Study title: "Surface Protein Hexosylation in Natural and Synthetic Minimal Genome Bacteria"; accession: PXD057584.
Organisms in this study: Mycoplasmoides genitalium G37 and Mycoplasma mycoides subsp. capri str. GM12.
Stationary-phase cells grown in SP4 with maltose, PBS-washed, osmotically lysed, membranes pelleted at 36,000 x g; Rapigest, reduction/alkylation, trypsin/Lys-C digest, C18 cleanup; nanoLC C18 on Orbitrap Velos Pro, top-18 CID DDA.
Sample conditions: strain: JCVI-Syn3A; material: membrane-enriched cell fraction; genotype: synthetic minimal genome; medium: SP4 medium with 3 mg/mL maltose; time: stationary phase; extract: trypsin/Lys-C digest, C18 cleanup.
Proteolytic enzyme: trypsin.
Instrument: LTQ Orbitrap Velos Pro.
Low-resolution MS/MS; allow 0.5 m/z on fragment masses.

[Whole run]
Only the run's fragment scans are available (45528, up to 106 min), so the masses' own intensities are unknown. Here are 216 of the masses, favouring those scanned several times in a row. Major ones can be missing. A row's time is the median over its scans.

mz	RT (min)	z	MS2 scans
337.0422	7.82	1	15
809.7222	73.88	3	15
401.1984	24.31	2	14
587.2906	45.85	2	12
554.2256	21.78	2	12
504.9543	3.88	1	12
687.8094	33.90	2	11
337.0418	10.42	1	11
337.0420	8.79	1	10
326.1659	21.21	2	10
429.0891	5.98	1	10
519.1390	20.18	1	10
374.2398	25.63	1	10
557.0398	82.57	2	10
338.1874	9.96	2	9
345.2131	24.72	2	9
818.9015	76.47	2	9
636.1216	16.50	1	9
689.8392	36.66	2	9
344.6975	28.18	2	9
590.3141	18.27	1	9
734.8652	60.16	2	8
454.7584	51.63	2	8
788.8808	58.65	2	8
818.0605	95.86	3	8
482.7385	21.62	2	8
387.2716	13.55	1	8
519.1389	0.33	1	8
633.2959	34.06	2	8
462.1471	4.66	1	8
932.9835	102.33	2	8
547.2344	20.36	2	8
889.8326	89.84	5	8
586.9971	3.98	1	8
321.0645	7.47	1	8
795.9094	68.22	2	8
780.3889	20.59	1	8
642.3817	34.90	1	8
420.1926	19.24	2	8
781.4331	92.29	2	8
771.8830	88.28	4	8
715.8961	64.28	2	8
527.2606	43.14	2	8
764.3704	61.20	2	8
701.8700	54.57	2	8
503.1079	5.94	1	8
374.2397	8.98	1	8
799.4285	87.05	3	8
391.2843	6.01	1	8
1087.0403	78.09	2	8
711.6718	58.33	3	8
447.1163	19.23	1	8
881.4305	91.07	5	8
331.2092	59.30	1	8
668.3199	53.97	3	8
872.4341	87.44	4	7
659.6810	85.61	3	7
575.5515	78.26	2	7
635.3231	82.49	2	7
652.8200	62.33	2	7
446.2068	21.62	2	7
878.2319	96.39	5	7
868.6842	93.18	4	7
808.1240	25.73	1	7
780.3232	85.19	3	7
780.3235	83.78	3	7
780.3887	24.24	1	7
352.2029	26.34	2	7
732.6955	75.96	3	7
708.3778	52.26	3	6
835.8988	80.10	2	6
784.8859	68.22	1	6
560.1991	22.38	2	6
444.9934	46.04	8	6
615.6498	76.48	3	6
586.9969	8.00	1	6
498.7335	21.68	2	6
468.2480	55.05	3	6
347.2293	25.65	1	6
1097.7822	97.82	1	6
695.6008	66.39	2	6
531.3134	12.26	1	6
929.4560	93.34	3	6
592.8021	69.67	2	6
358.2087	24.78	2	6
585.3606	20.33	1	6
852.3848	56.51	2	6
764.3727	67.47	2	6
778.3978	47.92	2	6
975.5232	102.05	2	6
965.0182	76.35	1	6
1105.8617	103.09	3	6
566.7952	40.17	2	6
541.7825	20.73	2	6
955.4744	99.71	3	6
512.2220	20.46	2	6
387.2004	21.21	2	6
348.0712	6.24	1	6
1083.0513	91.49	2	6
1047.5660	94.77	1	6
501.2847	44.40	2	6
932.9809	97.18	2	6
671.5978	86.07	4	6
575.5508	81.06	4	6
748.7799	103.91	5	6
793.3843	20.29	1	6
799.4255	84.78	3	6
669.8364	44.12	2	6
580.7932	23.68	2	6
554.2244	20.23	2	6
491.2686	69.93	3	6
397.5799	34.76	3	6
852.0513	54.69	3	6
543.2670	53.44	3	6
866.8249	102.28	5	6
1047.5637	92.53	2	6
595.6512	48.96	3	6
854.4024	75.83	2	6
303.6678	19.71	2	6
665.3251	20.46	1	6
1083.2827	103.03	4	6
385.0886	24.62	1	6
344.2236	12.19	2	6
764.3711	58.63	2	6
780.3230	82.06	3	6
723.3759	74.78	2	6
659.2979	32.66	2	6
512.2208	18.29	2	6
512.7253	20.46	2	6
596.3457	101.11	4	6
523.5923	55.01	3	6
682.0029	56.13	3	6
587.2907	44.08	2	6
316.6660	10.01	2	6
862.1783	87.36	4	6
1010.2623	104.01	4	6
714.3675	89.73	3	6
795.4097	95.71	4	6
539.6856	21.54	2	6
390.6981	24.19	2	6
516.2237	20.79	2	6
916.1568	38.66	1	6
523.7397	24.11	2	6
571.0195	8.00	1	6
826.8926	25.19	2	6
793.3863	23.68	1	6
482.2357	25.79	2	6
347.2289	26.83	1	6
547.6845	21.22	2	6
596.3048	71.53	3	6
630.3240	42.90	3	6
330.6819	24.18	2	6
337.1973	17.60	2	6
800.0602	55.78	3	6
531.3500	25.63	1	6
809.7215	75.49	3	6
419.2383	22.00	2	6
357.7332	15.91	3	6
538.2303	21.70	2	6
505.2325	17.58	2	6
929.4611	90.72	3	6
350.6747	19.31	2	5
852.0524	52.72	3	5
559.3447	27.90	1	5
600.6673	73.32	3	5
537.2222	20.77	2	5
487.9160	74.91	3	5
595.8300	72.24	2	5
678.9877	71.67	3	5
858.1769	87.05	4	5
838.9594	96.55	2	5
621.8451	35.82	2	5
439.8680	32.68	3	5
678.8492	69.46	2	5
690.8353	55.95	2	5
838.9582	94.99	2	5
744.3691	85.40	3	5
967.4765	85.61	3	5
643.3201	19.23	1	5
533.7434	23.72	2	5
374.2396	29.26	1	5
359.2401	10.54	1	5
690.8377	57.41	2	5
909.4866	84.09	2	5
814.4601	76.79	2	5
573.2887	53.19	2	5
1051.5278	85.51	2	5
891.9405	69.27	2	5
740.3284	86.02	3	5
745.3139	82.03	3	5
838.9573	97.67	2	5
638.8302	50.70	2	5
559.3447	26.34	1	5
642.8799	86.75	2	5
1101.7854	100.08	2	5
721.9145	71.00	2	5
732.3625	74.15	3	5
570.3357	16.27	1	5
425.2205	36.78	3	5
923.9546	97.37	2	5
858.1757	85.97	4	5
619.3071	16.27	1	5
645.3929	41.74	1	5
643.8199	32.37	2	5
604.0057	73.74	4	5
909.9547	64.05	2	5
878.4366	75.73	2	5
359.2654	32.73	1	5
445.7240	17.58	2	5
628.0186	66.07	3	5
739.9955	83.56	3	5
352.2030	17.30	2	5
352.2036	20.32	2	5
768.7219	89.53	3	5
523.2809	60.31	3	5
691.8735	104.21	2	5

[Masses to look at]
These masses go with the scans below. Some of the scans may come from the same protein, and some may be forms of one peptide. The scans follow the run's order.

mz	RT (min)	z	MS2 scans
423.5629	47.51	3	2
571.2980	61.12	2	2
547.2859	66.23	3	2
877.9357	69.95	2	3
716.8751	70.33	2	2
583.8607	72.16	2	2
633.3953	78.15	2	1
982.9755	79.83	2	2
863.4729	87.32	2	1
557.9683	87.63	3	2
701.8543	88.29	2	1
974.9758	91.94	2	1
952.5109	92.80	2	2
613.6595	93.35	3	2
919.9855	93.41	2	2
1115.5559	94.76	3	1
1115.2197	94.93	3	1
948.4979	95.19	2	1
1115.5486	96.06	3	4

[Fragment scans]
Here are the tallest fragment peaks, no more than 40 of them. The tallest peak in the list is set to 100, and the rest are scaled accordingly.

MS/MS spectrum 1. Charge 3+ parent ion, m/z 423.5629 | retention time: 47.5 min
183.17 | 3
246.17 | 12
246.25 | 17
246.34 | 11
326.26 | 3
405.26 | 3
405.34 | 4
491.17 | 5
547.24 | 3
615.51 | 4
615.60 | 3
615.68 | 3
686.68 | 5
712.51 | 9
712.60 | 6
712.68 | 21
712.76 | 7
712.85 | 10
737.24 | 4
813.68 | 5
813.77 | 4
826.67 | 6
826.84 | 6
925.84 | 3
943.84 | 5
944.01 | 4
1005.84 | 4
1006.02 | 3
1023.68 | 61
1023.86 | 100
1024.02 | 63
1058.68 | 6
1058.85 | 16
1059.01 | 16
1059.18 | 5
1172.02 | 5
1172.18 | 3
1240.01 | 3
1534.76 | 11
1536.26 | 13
Top candidate: PIDEKPDLDVK [90%]
From: ATP synthase subunit beta (atpD, Q6MS94, Mycoplasma mycoides)
Marked peaks:
246.25 y2
326.26 b3
686.68 y6
925.84 y8-H2O
943.84 y8
1005.84 b9-H2O
1023.86 b9
1059.01 y9
1172.02 y10

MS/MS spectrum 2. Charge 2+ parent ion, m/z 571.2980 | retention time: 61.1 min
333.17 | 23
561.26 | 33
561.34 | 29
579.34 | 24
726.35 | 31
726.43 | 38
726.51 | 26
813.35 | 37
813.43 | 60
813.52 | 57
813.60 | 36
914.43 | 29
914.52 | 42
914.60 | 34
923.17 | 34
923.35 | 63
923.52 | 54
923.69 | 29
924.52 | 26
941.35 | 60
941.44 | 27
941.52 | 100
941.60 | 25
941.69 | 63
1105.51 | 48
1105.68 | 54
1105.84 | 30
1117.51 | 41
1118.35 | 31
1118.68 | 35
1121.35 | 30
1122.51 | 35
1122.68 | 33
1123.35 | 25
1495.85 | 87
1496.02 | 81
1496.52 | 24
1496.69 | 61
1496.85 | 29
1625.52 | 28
Top candidate: LSQSFFVGEK [90%]
From: ATP synthase subunit beta (atpD, Q6MS94, Mycoplasma mycoides)
Marked peaks:
333.17 y3
561.34 y5-H2O
579.34 y5
726.43 y6
813.43 y7
923.69 y8-H2O
941.52 y8

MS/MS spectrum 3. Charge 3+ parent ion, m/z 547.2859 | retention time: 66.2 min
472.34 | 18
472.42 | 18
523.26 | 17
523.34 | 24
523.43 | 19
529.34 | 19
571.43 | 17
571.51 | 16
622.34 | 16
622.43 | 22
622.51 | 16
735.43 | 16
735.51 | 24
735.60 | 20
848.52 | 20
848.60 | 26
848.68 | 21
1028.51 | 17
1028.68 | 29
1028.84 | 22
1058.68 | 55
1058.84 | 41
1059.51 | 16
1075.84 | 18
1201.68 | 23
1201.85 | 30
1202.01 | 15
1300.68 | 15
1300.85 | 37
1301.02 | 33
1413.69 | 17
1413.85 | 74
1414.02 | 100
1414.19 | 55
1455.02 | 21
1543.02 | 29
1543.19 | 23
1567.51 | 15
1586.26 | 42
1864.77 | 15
Top candidate: PEIVGQEHYDIALR [50%]
From: ATP synthase subunit beta (atpD, Q6MS94, Mycoplasma mycoides), if the peptide is right
Marked peaks:
472.34 y12^3+ or y4
735.51 b7-H2O
1201.85 y10
1300.85 y11
1414.02 y12
1543.02 y13

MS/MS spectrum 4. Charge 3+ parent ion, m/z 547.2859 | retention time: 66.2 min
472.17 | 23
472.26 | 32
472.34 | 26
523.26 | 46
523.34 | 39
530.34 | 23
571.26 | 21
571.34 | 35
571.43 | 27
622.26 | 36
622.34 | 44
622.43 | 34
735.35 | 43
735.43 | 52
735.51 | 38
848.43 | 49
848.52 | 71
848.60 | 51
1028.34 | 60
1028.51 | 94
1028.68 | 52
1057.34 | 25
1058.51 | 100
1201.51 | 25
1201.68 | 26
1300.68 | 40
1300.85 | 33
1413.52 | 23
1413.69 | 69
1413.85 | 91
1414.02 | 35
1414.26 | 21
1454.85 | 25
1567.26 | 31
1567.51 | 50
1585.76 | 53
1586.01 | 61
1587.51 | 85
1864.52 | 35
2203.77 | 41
Top candidate: PEIVGQEHYDIALR [45%]
From: ATP synthase subunit beta (atpD, Q6MS94, Mycoplasma mycoides), if the peptide is right
Marked peaks:
472.26 y4
1201.68 y10
1300.68 y11
1413.85 y12

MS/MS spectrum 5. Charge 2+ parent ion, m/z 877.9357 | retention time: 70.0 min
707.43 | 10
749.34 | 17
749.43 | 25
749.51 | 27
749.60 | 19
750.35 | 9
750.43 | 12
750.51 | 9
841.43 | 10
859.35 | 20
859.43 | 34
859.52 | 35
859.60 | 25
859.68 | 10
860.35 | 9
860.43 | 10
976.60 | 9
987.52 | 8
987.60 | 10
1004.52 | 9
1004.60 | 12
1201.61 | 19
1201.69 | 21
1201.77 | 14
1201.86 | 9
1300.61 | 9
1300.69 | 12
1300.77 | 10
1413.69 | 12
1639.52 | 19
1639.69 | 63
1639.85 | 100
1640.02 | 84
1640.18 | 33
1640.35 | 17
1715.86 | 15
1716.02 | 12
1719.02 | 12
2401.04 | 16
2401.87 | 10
Top candidate: DPEIVGQEHYDIALR [55%]
From: ATP synthase subunit beta (atpD, Q6MS94, Mycoplasma mycoides), if the peptide is right
Marked peaks:
707.43 y12^2+
987.60 b9-H2O
1201.69 y10
1300.69 y11
1413.69 y12
1639.85 y14

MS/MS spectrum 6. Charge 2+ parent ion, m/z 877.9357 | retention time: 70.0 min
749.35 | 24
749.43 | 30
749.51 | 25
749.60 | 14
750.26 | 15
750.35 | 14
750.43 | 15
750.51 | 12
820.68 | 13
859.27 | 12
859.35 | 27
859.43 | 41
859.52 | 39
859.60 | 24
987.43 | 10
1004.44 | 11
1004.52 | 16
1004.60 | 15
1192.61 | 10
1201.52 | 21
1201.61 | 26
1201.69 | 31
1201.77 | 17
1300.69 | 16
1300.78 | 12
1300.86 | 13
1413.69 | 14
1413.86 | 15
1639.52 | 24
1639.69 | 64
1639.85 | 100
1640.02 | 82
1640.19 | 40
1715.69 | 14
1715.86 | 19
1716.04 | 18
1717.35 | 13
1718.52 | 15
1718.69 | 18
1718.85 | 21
Top candidate: DPEIVGQEHYDIALR [40%]
From: ATP synthase subunit beta (atpD, Q6MS94, Mycoplasma mycoides), if the peptide is right
Marked peaks:
820.68 y14^2+
987.43 b9-H2O
1201.69 y10
1300.69 y11
1413.86 y12
1639.85 y14

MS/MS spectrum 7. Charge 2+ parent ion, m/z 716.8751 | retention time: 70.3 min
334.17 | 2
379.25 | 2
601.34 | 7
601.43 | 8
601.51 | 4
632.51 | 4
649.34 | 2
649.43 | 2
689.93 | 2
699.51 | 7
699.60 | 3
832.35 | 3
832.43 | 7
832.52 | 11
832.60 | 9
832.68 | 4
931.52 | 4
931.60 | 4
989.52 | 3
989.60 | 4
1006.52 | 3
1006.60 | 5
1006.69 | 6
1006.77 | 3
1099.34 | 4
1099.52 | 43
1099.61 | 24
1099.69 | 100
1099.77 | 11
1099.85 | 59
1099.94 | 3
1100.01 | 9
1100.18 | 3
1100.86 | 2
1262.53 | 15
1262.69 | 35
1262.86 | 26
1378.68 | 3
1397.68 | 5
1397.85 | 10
Top candidate: no confident match

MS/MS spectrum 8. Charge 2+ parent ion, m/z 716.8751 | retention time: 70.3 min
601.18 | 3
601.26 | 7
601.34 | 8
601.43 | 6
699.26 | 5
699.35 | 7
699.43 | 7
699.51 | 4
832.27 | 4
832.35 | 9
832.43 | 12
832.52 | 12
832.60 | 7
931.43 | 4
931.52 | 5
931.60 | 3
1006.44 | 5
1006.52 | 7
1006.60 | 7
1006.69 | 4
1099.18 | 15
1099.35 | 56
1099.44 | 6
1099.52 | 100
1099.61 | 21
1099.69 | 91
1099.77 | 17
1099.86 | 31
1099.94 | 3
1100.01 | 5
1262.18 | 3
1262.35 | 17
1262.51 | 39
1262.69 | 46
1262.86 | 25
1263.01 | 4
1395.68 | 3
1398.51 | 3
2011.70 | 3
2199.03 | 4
Top candidate: GIYPAVDPLASSSR [40%]
From: ATP synthase subunit beta (atpD, Q6MS94, Mycoplasma mycoides), if the peptide is right
Marked peaks:
601.34 b6
699.43 y7-H2O
832.43 y8
931.52 y9
1099.52 y11
1262.69 y12

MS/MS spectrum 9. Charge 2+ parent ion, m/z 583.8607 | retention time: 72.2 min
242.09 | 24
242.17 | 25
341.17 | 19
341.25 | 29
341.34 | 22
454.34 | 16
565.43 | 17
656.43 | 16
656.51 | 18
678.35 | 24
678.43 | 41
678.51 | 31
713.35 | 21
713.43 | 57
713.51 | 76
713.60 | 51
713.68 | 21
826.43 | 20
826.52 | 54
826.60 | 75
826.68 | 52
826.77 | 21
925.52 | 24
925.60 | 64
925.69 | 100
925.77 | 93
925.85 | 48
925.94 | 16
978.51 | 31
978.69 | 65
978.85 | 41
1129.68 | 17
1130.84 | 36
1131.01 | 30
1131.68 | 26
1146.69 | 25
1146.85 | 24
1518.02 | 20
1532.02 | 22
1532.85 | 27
Top candidate: IQVLGPVVDVK [85%]
From: a variant or close relative of ATP synthase subunit beta (atpD, Q6MS94, Mycoplasma mycoides)
Marked peaks:
242.17 b2
341.25 b3
454.34 b4
656.51 y6
713.51 y7
826.60 y8
925.69 y9

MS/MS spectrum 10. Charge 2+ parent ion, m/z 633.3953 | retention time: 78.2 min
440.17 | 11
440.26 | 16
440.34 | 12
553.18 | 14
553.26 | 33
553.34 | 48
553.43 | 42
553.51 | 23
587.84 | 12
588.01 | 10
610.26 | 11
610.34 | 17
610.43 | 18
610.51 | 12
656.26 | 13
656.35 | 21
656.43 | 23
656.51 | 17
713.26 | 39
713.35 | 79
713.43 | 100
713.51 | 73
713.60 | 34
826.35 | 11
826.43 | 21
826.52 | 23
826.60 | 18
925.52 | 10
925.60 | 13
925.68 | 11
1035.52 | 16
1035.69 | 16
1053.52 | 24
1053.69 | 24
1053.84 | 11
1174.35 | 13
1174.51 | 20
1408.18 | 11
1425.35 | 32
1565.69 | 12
Against scan 9, this peptide measures about 99.07 Da heavier. Recurring here: that scan's y6, y7, y8 and y9. Moved by the same mass: scan 9's b3 to 440.26 (b4 here), b4 to 553.34 (b5 here).
Top candidate: VIQVLGPVVDVK [90%]
From: a variant or close relative of ATP synthase subunit beta (atpD, Q6MS94, Mycoplasma mycoides)
Marked peaks:
440.26 b4
553.34 b5
610.43 b6
656.43 y6
713.43 y7
826.52 y8
925.60 y9
1035.69 y10-H2O
1053.69 y10

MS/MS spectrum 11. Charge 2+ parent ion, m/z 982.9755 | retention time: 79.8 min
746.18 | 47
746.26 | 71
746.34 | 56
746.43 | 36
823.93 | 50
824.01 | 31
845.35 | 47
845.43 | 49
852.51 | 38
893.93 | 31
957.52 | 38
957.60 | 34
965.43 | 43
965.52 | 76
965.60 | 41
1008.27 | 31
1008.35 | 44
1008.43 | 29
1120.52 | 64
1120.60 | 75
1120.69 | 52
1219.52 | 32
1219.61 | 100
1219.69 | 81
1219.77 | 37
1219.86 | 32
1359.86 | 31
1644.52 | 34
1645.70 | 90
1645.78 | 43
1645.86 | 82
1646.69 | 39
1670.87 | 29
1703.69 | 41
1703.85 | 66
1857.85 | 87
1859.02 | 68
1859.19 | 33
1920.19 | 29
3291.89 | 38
Top candidate: NGSITSVQAVYVPADDLTD [55%]
From: ATP synthase subunit beta (atpD, Q6MS94, Mycoplasma mycoides), if the peptide is right
Marked peaks:
746.26 y7
845.43 y8
957.52 b10
1008.35 y9
1120.60 b11
1219.61 b12

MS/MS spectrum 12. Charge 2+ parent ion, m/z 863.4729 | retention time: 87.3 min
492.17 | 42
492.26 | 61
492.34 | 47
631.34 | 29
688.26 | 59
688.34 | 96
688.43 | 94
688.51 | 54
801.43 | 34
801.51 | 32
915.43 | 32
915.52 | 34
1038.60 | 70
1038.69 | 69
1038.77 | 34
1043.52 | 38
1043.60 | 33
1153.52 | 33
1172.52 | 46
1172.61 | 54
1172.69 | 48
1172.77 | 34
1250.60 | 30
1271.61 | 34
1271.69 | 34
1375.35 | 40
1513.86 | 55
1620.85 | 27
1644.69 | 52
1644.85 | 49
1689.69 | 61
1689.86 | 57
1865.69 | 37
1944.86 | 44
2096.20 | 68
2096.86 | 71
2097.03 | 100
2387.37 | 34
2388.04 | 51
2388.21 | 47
Top candidate: LVLEVEQNIGDEIVR [99%]
From: ATP synthase subunit beta (atpD, Q6MS94, Mycoplasma mycoides)
Marked peaks:
631.34 y5
688.34 y6
801.43 y7
915.52 y8
1038.60 b9
1043.52 y9
1172.61 y10
1271.69 y11
1513.86 y13

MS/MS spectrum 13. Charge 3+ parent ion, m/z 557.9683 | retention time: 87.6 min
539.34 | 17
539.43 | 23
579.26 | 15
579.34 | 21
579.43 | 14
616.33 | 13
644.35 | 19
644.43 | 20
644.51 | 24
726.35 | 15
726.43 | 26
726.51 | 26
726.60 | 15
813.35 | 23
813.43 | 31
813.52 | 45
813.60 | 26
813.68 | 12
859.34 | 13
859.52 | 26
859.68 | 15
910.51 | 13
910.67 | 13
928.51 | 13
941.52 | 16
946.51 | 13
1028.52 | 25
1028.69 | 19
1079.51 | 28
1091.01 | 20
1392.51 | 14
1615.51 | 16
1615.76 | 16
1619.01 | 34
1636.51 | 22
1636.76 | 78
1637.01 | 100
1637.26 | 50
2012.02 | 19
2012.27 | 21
Relative to scan 2, this peptide measures about 530.30 Da heavier. The peaks in common include scan 2's y5, y6, y7 and y8.
Top candidate: IRNFLSQSFFVGEK [90%]
From: ATP synthase subunit beta (atpD, Q6MS94, Mycoplasma mycoides)
Marked peaks:
579.34 y5
616.33 a5
644.51 b5
726.51 y6
813.52 y7
859.52 b7
928.51 b8-H2O
941.52 y8
946.51 b8
1028.52 y9

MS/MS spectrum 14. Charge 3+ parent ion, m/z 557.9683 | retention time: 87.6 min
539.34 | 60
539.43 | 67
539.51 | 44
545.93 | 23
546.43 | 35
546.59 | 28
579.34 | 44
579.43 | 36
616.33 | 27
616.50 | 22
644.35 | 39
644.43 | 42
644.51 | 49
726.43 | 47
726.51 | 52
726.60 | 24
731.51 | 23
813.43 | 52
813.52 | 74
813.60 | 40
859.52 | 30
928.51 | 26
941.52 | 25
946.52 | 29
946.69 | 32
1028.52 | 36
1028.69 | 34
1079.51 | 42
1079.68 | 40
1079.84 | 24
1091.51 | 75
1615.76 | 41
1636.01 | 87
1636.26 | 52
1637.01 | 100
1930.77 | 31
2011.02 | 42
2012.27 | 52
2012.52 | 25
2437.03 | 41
Same precursor as scan 13 and at about the same time. The peaks in common include that scan's b5, b7, b8, y5, y6, y7, y8 and y9.
Top candidate: IRNFLSQSFFVGEK [90%]
From: ATP synthase subunit beta (atpD, Q6MS94, Mycoplasma mycoides)
Marked peaks:
579.34 y5
616.33 a5
644.51 b5
726.51 y6
731.51 b6
813.52 y7
859.52 b7
928.51 b8-H2O
941.52 y8
946.69 b8
1028.52 y9

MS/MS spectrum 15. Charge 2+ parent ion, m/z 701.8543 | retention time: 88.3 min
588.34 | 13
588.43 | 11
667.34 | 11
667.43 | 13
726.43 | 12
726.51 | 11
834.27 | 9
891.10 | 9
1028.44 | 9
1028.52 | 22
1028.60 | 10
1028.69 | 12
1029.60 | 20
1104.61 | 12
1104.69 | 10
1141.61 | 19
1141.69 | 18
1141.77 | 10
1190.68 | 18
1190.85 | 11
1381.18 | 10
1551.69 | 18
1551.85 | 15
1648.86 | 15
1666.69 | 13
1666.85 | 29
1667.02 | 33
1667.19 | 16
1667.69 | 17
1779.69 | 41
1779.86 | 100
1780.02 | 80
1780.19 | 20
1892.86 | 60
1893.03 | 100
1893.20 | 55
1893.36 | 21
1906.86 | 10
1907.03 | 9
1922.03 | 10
Top candidate: NFLSQSFFVGEK [90%]
From: ATP synthase subunit beta (atpD, Q6MS94, Mycoplasma mycoides)
Marked peaks:
726.43 y6
1028.52 y9
1141.61 y10

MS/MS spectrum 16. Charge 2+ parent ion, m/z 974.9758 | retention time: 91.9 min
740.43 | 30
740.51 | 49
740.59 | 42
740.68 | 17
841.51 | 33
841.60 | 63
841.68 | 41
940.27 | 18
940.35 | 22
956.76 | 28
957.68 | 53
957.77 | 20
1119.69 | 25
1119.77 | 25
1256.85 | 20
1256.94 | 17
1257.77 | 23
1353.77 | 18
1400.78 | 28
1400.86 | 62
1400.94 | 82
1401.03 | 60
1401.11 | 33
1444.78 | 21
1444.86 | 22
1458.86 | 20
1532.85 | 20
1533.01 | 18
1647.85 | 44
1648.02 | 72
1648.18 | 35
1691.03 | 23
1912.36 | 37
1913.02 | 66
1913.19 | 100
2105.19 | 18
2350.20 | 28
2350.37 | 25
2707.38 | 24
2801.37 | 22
Top candidate: EGNDLYHEFIEAGVLNK picked at isotope +1 [55%]
From: ATP synthase subunit beta (atpD, Q6MS94, Mycoplasma mycoides), if the peptide is right
Marked peaks:
940.35 b8-H2O
1119.77 y10
1256.85 y11
1400.86 b12-H2O
1458.86 b13-NH3
1532.85 y13
1648.02 y14

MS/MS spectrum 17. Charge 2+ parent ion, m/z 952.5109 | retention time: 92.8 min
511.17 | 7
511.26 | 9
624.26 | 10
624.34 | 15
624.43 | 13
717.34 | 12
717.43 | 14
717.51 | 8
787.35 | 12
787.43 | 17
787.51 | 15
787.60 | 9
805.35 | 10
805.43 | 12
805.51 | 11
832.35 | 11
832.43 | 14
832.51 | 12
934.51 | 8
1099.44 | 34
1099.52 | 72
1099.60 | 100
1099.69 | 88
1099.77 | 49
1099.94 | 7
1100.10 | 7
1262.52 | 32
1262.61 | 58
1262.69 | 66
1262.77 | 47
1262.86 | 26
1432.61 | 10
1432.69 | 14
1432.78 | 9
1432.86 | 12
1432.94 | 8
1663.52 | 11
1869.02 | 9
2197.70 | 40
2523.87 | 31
Top candidate: SIASLGIYPAVDPLASSSR [90%]
From: ATP synthase subunit beta (atpD, Q6MS94, Mycoplasma mycoides)
Marked peaks:
511.26 b6-H2O
624.34 b7-H2O
717.43 y7
787.43 b8-H2O
805.43 b8
832.43 y8
1099.60 y11
1262.69 y12
1432.69 y14

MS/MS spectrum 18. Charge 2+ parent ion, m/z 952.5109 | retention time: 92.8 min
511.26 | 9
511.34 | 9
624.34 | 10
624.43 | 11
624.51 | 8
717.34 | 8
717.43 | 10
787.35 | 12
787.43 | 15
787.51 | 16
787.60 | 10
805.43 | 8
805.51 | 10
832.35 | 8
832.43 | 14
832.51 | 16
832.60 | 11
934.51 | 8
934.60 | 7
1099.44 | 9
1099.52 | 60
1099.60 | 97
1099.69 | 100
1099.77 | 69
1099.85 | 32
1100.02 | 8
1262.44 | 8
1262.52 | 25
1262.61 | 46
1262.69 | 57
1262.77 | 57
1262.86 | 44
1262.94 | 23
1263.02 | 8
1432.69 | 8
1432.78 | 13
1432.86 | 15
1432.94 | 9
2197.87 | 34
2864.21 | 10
The same precursor as scan 17 and at about the same time. Shared peaks include scan 17's b8, y7, y8, y11, y12 and y14.
Top candidate: SIASLGIYPAVDPLASSSR [90%]
From: ATP synthase subunit beta (atpD, Q6MS94, Mycoplasma mycoides)
Marked peaks:
511.26 b6-H2O
624.43 b7-H2O
717.43 y7
787.51 b8-H2O
805.51 b8
832.51 y8
1099.69 y11
1262.69 y12
1432.86 y14

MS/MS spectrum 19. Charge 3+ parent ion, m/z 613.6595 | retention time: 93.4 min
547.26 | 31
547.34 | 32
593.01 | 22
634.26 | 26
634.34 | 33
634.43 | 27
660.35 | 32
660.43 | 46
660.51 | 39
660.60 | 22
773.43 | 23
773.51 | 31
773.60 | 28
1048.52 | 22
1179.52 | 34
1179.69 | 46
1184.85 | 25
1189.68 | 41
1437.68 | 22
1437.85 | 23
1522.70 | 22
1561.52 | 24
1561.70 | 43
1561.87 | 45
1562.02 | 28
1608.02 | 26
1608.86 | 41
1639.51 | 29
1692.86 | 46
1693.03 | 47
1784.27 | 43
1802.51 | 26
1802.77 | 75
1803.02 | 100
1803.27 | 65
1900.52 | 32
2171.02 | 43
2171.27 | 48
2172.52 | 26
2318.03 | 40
Top candidate: YEELVTTTEILETGIK [90%]
From: ATP synthase subunit beta (atpD, Q6MS94, Mycoplasma mycoides)
Marked peaks:
547.34 y5
634.34 b5
660.43 y6
773.51 y7
1048.52 b9-H2O
1179.69 b10
1522.70 b13
1693.03 b15

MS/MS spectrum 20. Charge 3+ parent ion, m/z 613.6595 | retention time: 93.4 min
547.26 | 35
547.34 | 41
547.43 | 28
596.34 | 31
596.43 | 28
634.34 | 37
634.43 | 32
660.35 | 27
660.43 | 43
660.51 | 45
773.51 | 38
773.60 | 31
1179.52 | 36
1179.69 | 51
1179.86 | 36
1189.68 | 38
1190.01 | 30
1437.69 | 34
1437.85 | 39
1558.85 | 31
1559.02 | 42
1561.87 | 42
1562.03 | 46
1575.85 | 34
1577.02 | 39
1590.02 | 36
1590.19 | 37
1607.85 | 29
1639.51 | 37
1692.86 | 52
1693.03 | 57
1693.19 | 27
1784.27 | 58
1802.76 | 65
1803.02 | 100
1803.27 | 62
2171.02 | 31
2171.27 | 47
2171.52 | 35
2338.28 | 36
The same precursor as scan 19 and at about the same time. Recurring here: scan 19's b5, b10, b15, y5, y6 and y7.
Top candidate: YEELVTTTEILETGIK [90%]
From: ATP synthase subunit beta (atpD, Q6MS94, Mycoplasma mycoides)
Marked peaks:
547.34 y5
634.34 b5
660.51 y6
773.51 y7
1179.69 b10
1693.03 b15

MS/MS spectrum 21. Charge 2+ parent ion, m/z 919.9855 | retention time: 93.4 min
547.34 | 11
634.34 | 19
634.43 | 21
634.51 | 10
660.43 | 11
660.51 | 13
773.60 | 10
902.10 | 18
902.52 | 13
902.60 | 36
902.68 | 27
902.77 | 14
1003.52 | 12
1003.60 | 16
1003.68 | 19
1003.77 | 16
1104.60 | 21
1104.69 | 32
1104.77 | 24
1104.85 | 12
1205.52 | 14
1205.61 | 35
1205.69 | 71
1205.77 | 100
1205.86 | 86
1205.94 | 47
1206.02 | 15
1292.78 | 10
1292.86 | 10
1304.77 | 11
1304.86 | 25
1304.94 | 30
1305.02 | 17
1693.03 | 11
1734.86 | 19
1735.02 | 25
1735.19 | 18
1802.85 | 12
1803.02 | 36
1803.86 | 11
Same neutral mass as scan 19, at another charge and at about the same time. Shared peaks include scan 19's b5, b15, y5, y6 and y7.
Top candidate: YEELVTTTEILETGIK [99%]
From: ATP synthase subunit beta (atpD, Q6MS94, Mycoplasma mycoides)
Marked peaks:
547.34 y5
634.43 b5
660.51 y6
773.60 y7
902.60 y8
1003.68 y9
1104.69 y10
1205.77 y11
1292.86 b11
1304.94 y12
1693.03 b15

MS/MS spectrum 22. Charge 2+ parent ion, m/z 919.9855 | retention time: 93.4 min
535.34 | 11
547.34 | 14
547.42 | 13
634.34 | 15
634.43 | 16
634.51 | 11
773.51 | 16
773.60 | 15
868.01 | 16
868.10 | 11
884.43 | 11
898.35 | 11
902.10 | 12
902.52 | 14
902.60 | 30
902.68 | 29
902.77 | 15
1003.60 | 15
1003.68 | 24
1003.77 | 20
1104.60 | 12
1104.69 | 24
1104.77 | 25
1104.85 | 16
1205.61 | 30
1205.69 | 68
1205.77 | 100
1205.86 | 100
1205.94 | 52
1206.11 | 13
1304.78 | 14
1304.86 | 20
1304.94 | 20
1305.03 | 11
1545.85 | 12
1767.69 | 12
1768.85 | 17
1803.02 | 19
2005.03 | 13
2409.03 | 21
The same precursor as scan 21 and at about the same time. Recurring here: scan 21's b5, y5, y7, y8, y9, y10, y11 and y12.
Top candidate: YEELVTTTEILETGIK [99%]
From: ATP synthase subunit beta (atpD, Q6MS94, Mycoplasma mycoides)
Marked peaks:
535.34 b4
547.34 y5
634.43 b5
773.51 y7
902.60 y8
1003.68 y9
1104.77 y10
1205.86 y11
1304.86 y12

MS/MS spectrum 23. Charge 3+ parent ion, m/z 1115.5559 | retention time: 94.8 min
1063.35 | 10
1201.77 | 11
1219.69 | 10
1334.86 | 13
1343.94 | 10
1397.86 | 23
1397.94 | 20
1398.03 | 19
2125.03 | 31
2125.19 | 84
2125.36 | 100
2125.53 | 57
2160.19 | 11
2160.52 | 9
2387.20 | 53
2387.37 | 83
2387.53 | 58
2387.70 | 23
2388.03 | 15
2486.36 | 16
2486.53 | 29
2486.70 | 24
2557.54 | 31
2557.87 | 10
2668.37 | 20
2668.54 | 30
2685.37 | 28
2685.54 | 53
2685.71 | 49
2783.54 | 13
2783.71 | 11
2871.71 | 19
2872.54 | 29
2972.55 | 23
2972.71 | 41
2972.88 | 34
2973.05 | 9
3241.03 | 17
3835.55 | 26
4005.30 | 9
Top candidate: NGSITSVQAVYVPADDLTDPAPATTFTHLDAR picked at isotope +1 [85%]
From: ATP synthase subunit beta (atpD, Q6MS94, Mycoplasma mycoides)
Marked peaks:
1063.35 y20^2+
1201.77 b12-H2O
1219.69 b12
1397.86 y13
2125.36 y20
2387.37 y22
2486.53 y23
2557.54 y24
2668.54 y25-NH3
2685.54 y25
2871.71 y27
2872.54 y27 isotope
2972.71 y28

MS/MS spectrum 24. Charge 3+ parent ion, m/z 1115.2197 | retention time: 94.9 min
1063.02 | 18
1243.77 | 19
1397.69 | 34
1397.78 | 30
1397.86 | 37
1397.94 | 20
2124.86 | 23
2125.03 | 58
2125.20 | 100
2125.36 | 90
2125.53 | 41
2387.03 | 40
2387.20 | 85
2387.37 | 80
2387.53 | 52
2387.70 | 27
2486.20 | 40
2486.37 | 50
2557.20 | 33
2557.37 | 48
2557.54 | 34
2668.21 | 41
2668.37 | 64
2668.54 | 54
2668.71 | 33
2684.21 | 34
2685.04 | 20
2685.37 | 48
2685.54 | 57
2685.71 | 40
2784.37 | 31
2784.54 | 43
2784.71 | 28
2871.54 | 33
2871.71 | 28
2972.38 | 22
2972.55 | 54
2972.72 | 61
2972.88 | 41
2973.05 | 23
Top candidate: NGSITSVQAVYVPADDLTDPAPATTFTHLDAR [90%]
From: ATP synthase subunit beta (atpD, Q6MS94, Mycoplasma mycoides)
Marked peaks:
1063.02 y20^2+
1397.86 y13
2125.20 y20
2387.20 y22
2486.37 y23
2557.37 y24
2685.54 y25
2784.54 y26
2871.54 y27
2972.72 y28

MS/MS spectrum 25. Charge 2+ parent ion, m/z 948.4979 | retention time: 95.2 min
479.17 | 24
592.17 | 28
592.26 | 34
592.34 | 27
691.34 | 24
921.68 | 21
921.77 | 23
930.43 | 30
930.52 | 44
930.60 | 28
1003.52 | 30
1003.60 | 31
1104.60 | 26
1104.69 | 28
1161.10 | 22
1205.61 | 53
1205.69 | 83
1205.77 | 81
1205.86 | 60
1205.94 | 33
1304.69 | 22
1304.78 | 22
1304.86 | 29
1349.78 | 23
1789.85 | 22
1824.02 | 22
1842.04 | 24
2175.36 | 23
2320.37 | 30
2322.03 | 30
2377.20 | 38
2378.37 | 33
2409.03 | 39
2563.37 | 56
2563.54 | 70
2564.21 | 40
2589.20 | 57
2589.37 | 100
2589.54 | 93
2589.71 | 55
Top candidate: (cam)-YEELVTTTEILETGIK [25%]; or YE(cam)ELVTTTEILETGIK [5%]; or YEE(cam)LVTTTEILETGIK [5%]
The fragments leave the site open.
From: ATP synthase subunit beta (atpD, Q6MS94, Mycoplasma mycoides), if the peptide is right
Marked peaks (top candidate):
479.17 b3
592.26 b4
691.34 b5
1003.60 y9
1104.69 y10
1205.69 y11
1304.86 y12
1349.78 b11

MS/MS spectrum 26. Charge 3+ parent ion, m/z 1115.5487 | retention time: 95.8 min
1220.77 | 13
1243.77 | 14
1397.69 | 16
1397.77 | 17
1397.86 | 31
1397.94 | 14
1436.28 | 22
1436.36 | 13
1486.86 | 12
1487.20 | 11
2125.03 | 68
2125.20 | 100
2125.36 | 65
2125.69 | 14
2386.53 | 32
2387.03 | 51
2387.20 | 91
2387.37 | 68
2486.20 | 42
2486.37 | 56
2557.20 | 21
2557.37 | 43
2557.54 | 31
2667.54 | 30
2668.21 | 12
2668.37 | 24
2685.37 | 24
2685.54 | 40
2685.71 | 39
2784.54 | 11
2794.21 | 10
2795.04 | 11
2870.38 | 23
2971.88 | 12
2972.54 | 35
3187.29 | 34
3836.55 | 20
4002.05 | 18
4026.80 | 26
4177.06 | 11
Top candidate: N(deam)GSITSVQAVYVPADDLTDPAPATTFTHLDAR [35%]; or NGSITSVQ(deam)AVYVPADDLTDPAPATTFTHLDAR [20%]
The fragments leave the site open.
From: ATP synthase subunit beta (atpD, Q6MS94, Mycoplasma mycoides), if the peptide is right
Marked peaks (top candidate):
1220.77 b12
1243.77 y23^2+ or b25^2+
1397.86 y13
1436.28 b28^2+ or y27^2+
1487.20 y28^2+
2125.20 y20
2387.20 y22
2486.20 y23 or b25
2557.37 y24
2685.54 y25
2784.54 y26
2972.54 y28

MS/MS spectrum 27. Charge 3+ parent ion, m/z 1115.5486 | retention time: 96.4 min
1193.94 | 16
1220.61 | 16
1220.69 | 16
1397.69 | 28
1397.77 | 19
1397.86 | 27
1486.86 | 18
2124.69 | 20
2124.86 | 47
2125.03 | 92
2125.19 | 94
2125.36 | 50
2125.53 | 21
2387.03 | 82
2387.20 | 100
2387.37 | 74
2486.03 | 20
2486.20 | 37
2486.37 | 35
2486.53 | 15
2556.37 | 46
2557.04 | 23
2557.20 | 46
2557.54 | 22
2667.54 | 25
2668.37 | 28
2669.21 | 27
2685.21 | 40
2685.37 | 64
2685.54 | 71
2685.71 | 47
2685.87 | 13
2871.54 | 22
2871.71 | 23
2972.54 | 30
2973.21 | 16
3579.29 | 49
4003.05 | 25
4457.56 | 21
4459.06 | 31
Top candidate: N(deam)GSITSVQAVYVPADDLTDPAPATTFTHLDAR [30%]; or NGSITSVQ(deam)AVYVPADDLTDPAPATTFTHLDAR [15%]
The fragments leave the site open.
From: ATP synthase subunit beta (atpD, Q6MS94, Mycoplasma mycoides), if the peptide is right
Marked peaks (top candidate):
1193.94 y22^2+
1220.69 b12
1397.69 y13
1486.86 y28^2+
2125.19 y20
2387.20 y22
2486.03 y23 or b25
2557.04 y24
2685.54 y25
2871.54 y27 or b28
2972.54 y28

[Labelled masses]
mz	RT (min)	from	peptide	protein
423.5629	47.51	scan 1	PIDEKPDLDVK	atpD
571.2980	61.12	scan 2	LSQSFFVGEK	atpD
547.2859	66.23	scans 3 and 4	PEIVGQEHYDIALR (only a guess)	atpD, if the peptide is right
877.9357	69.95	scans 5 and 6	DPEIVGQEHYDIALR (uncertain)	atpD, if the peptide is right
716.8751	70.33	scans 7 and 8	GIYPAVDPLASSSR (only a guess)	atpD, if the peptide is right
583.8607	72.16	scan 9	IQVLGPVVDVK	a variant or close relative of atpD
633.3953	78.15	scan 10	VIQVLGPVVDVK	a variant or close relative of atpD
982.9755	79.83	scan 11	NGSITSVQAVYVPADDLTD (uncertain)	atpD, if the peptide is right
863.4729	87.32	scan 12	LVLEVEQNIGDEIVR	atpD
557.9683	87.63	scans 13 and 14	IRNFLSQSFFVGEK	atpD
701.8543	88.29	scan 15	NFLSQSFFVGEK	atpD
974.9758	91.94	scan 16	EGNDLYHEFIEAGVLNK picked at isotope +1 (uncertain)	atpD, if the peptide is right
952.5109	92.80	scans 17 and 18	SIASLGIYPAVDPLASSSR	atpD
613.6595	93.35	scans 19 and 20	YEELVTTTEILETGIK	atpD
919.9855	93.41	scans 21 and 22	YEELVTTTEILETGIK	atpD
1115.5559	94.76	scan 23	NGSITSVQAVYVPADDLTDPAPATTFTHLDAR picked at isotope +1	atpD
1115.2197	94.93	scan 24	NGSITSVQAVYVPADDLTDPAPATTFTHLDAR	atpD
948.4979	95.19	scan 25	(cam)-YEELVTTTEILETGIK (only a guess)	atpD, if the peptide is right
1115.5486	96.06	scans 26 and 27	N(deam)GSITSVQAVYVPADDLTDPAPATTFTHLDAR (only a guess)	atpD, if the peptide is right

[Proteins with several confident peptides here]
- Scans 1, 2, 9, 10, 12, 13, 14, 15, 17, 18, 19, 20, 21, 22, 23 and 24: 10 peptides of ATP synthase subunit beta (atpD, Q6MS94, Mycoplasma mycoides) or of its close relatives. Scans 3, 4, 5, 6, 8, 11, 16, 25, 26 and 27 may belong here too.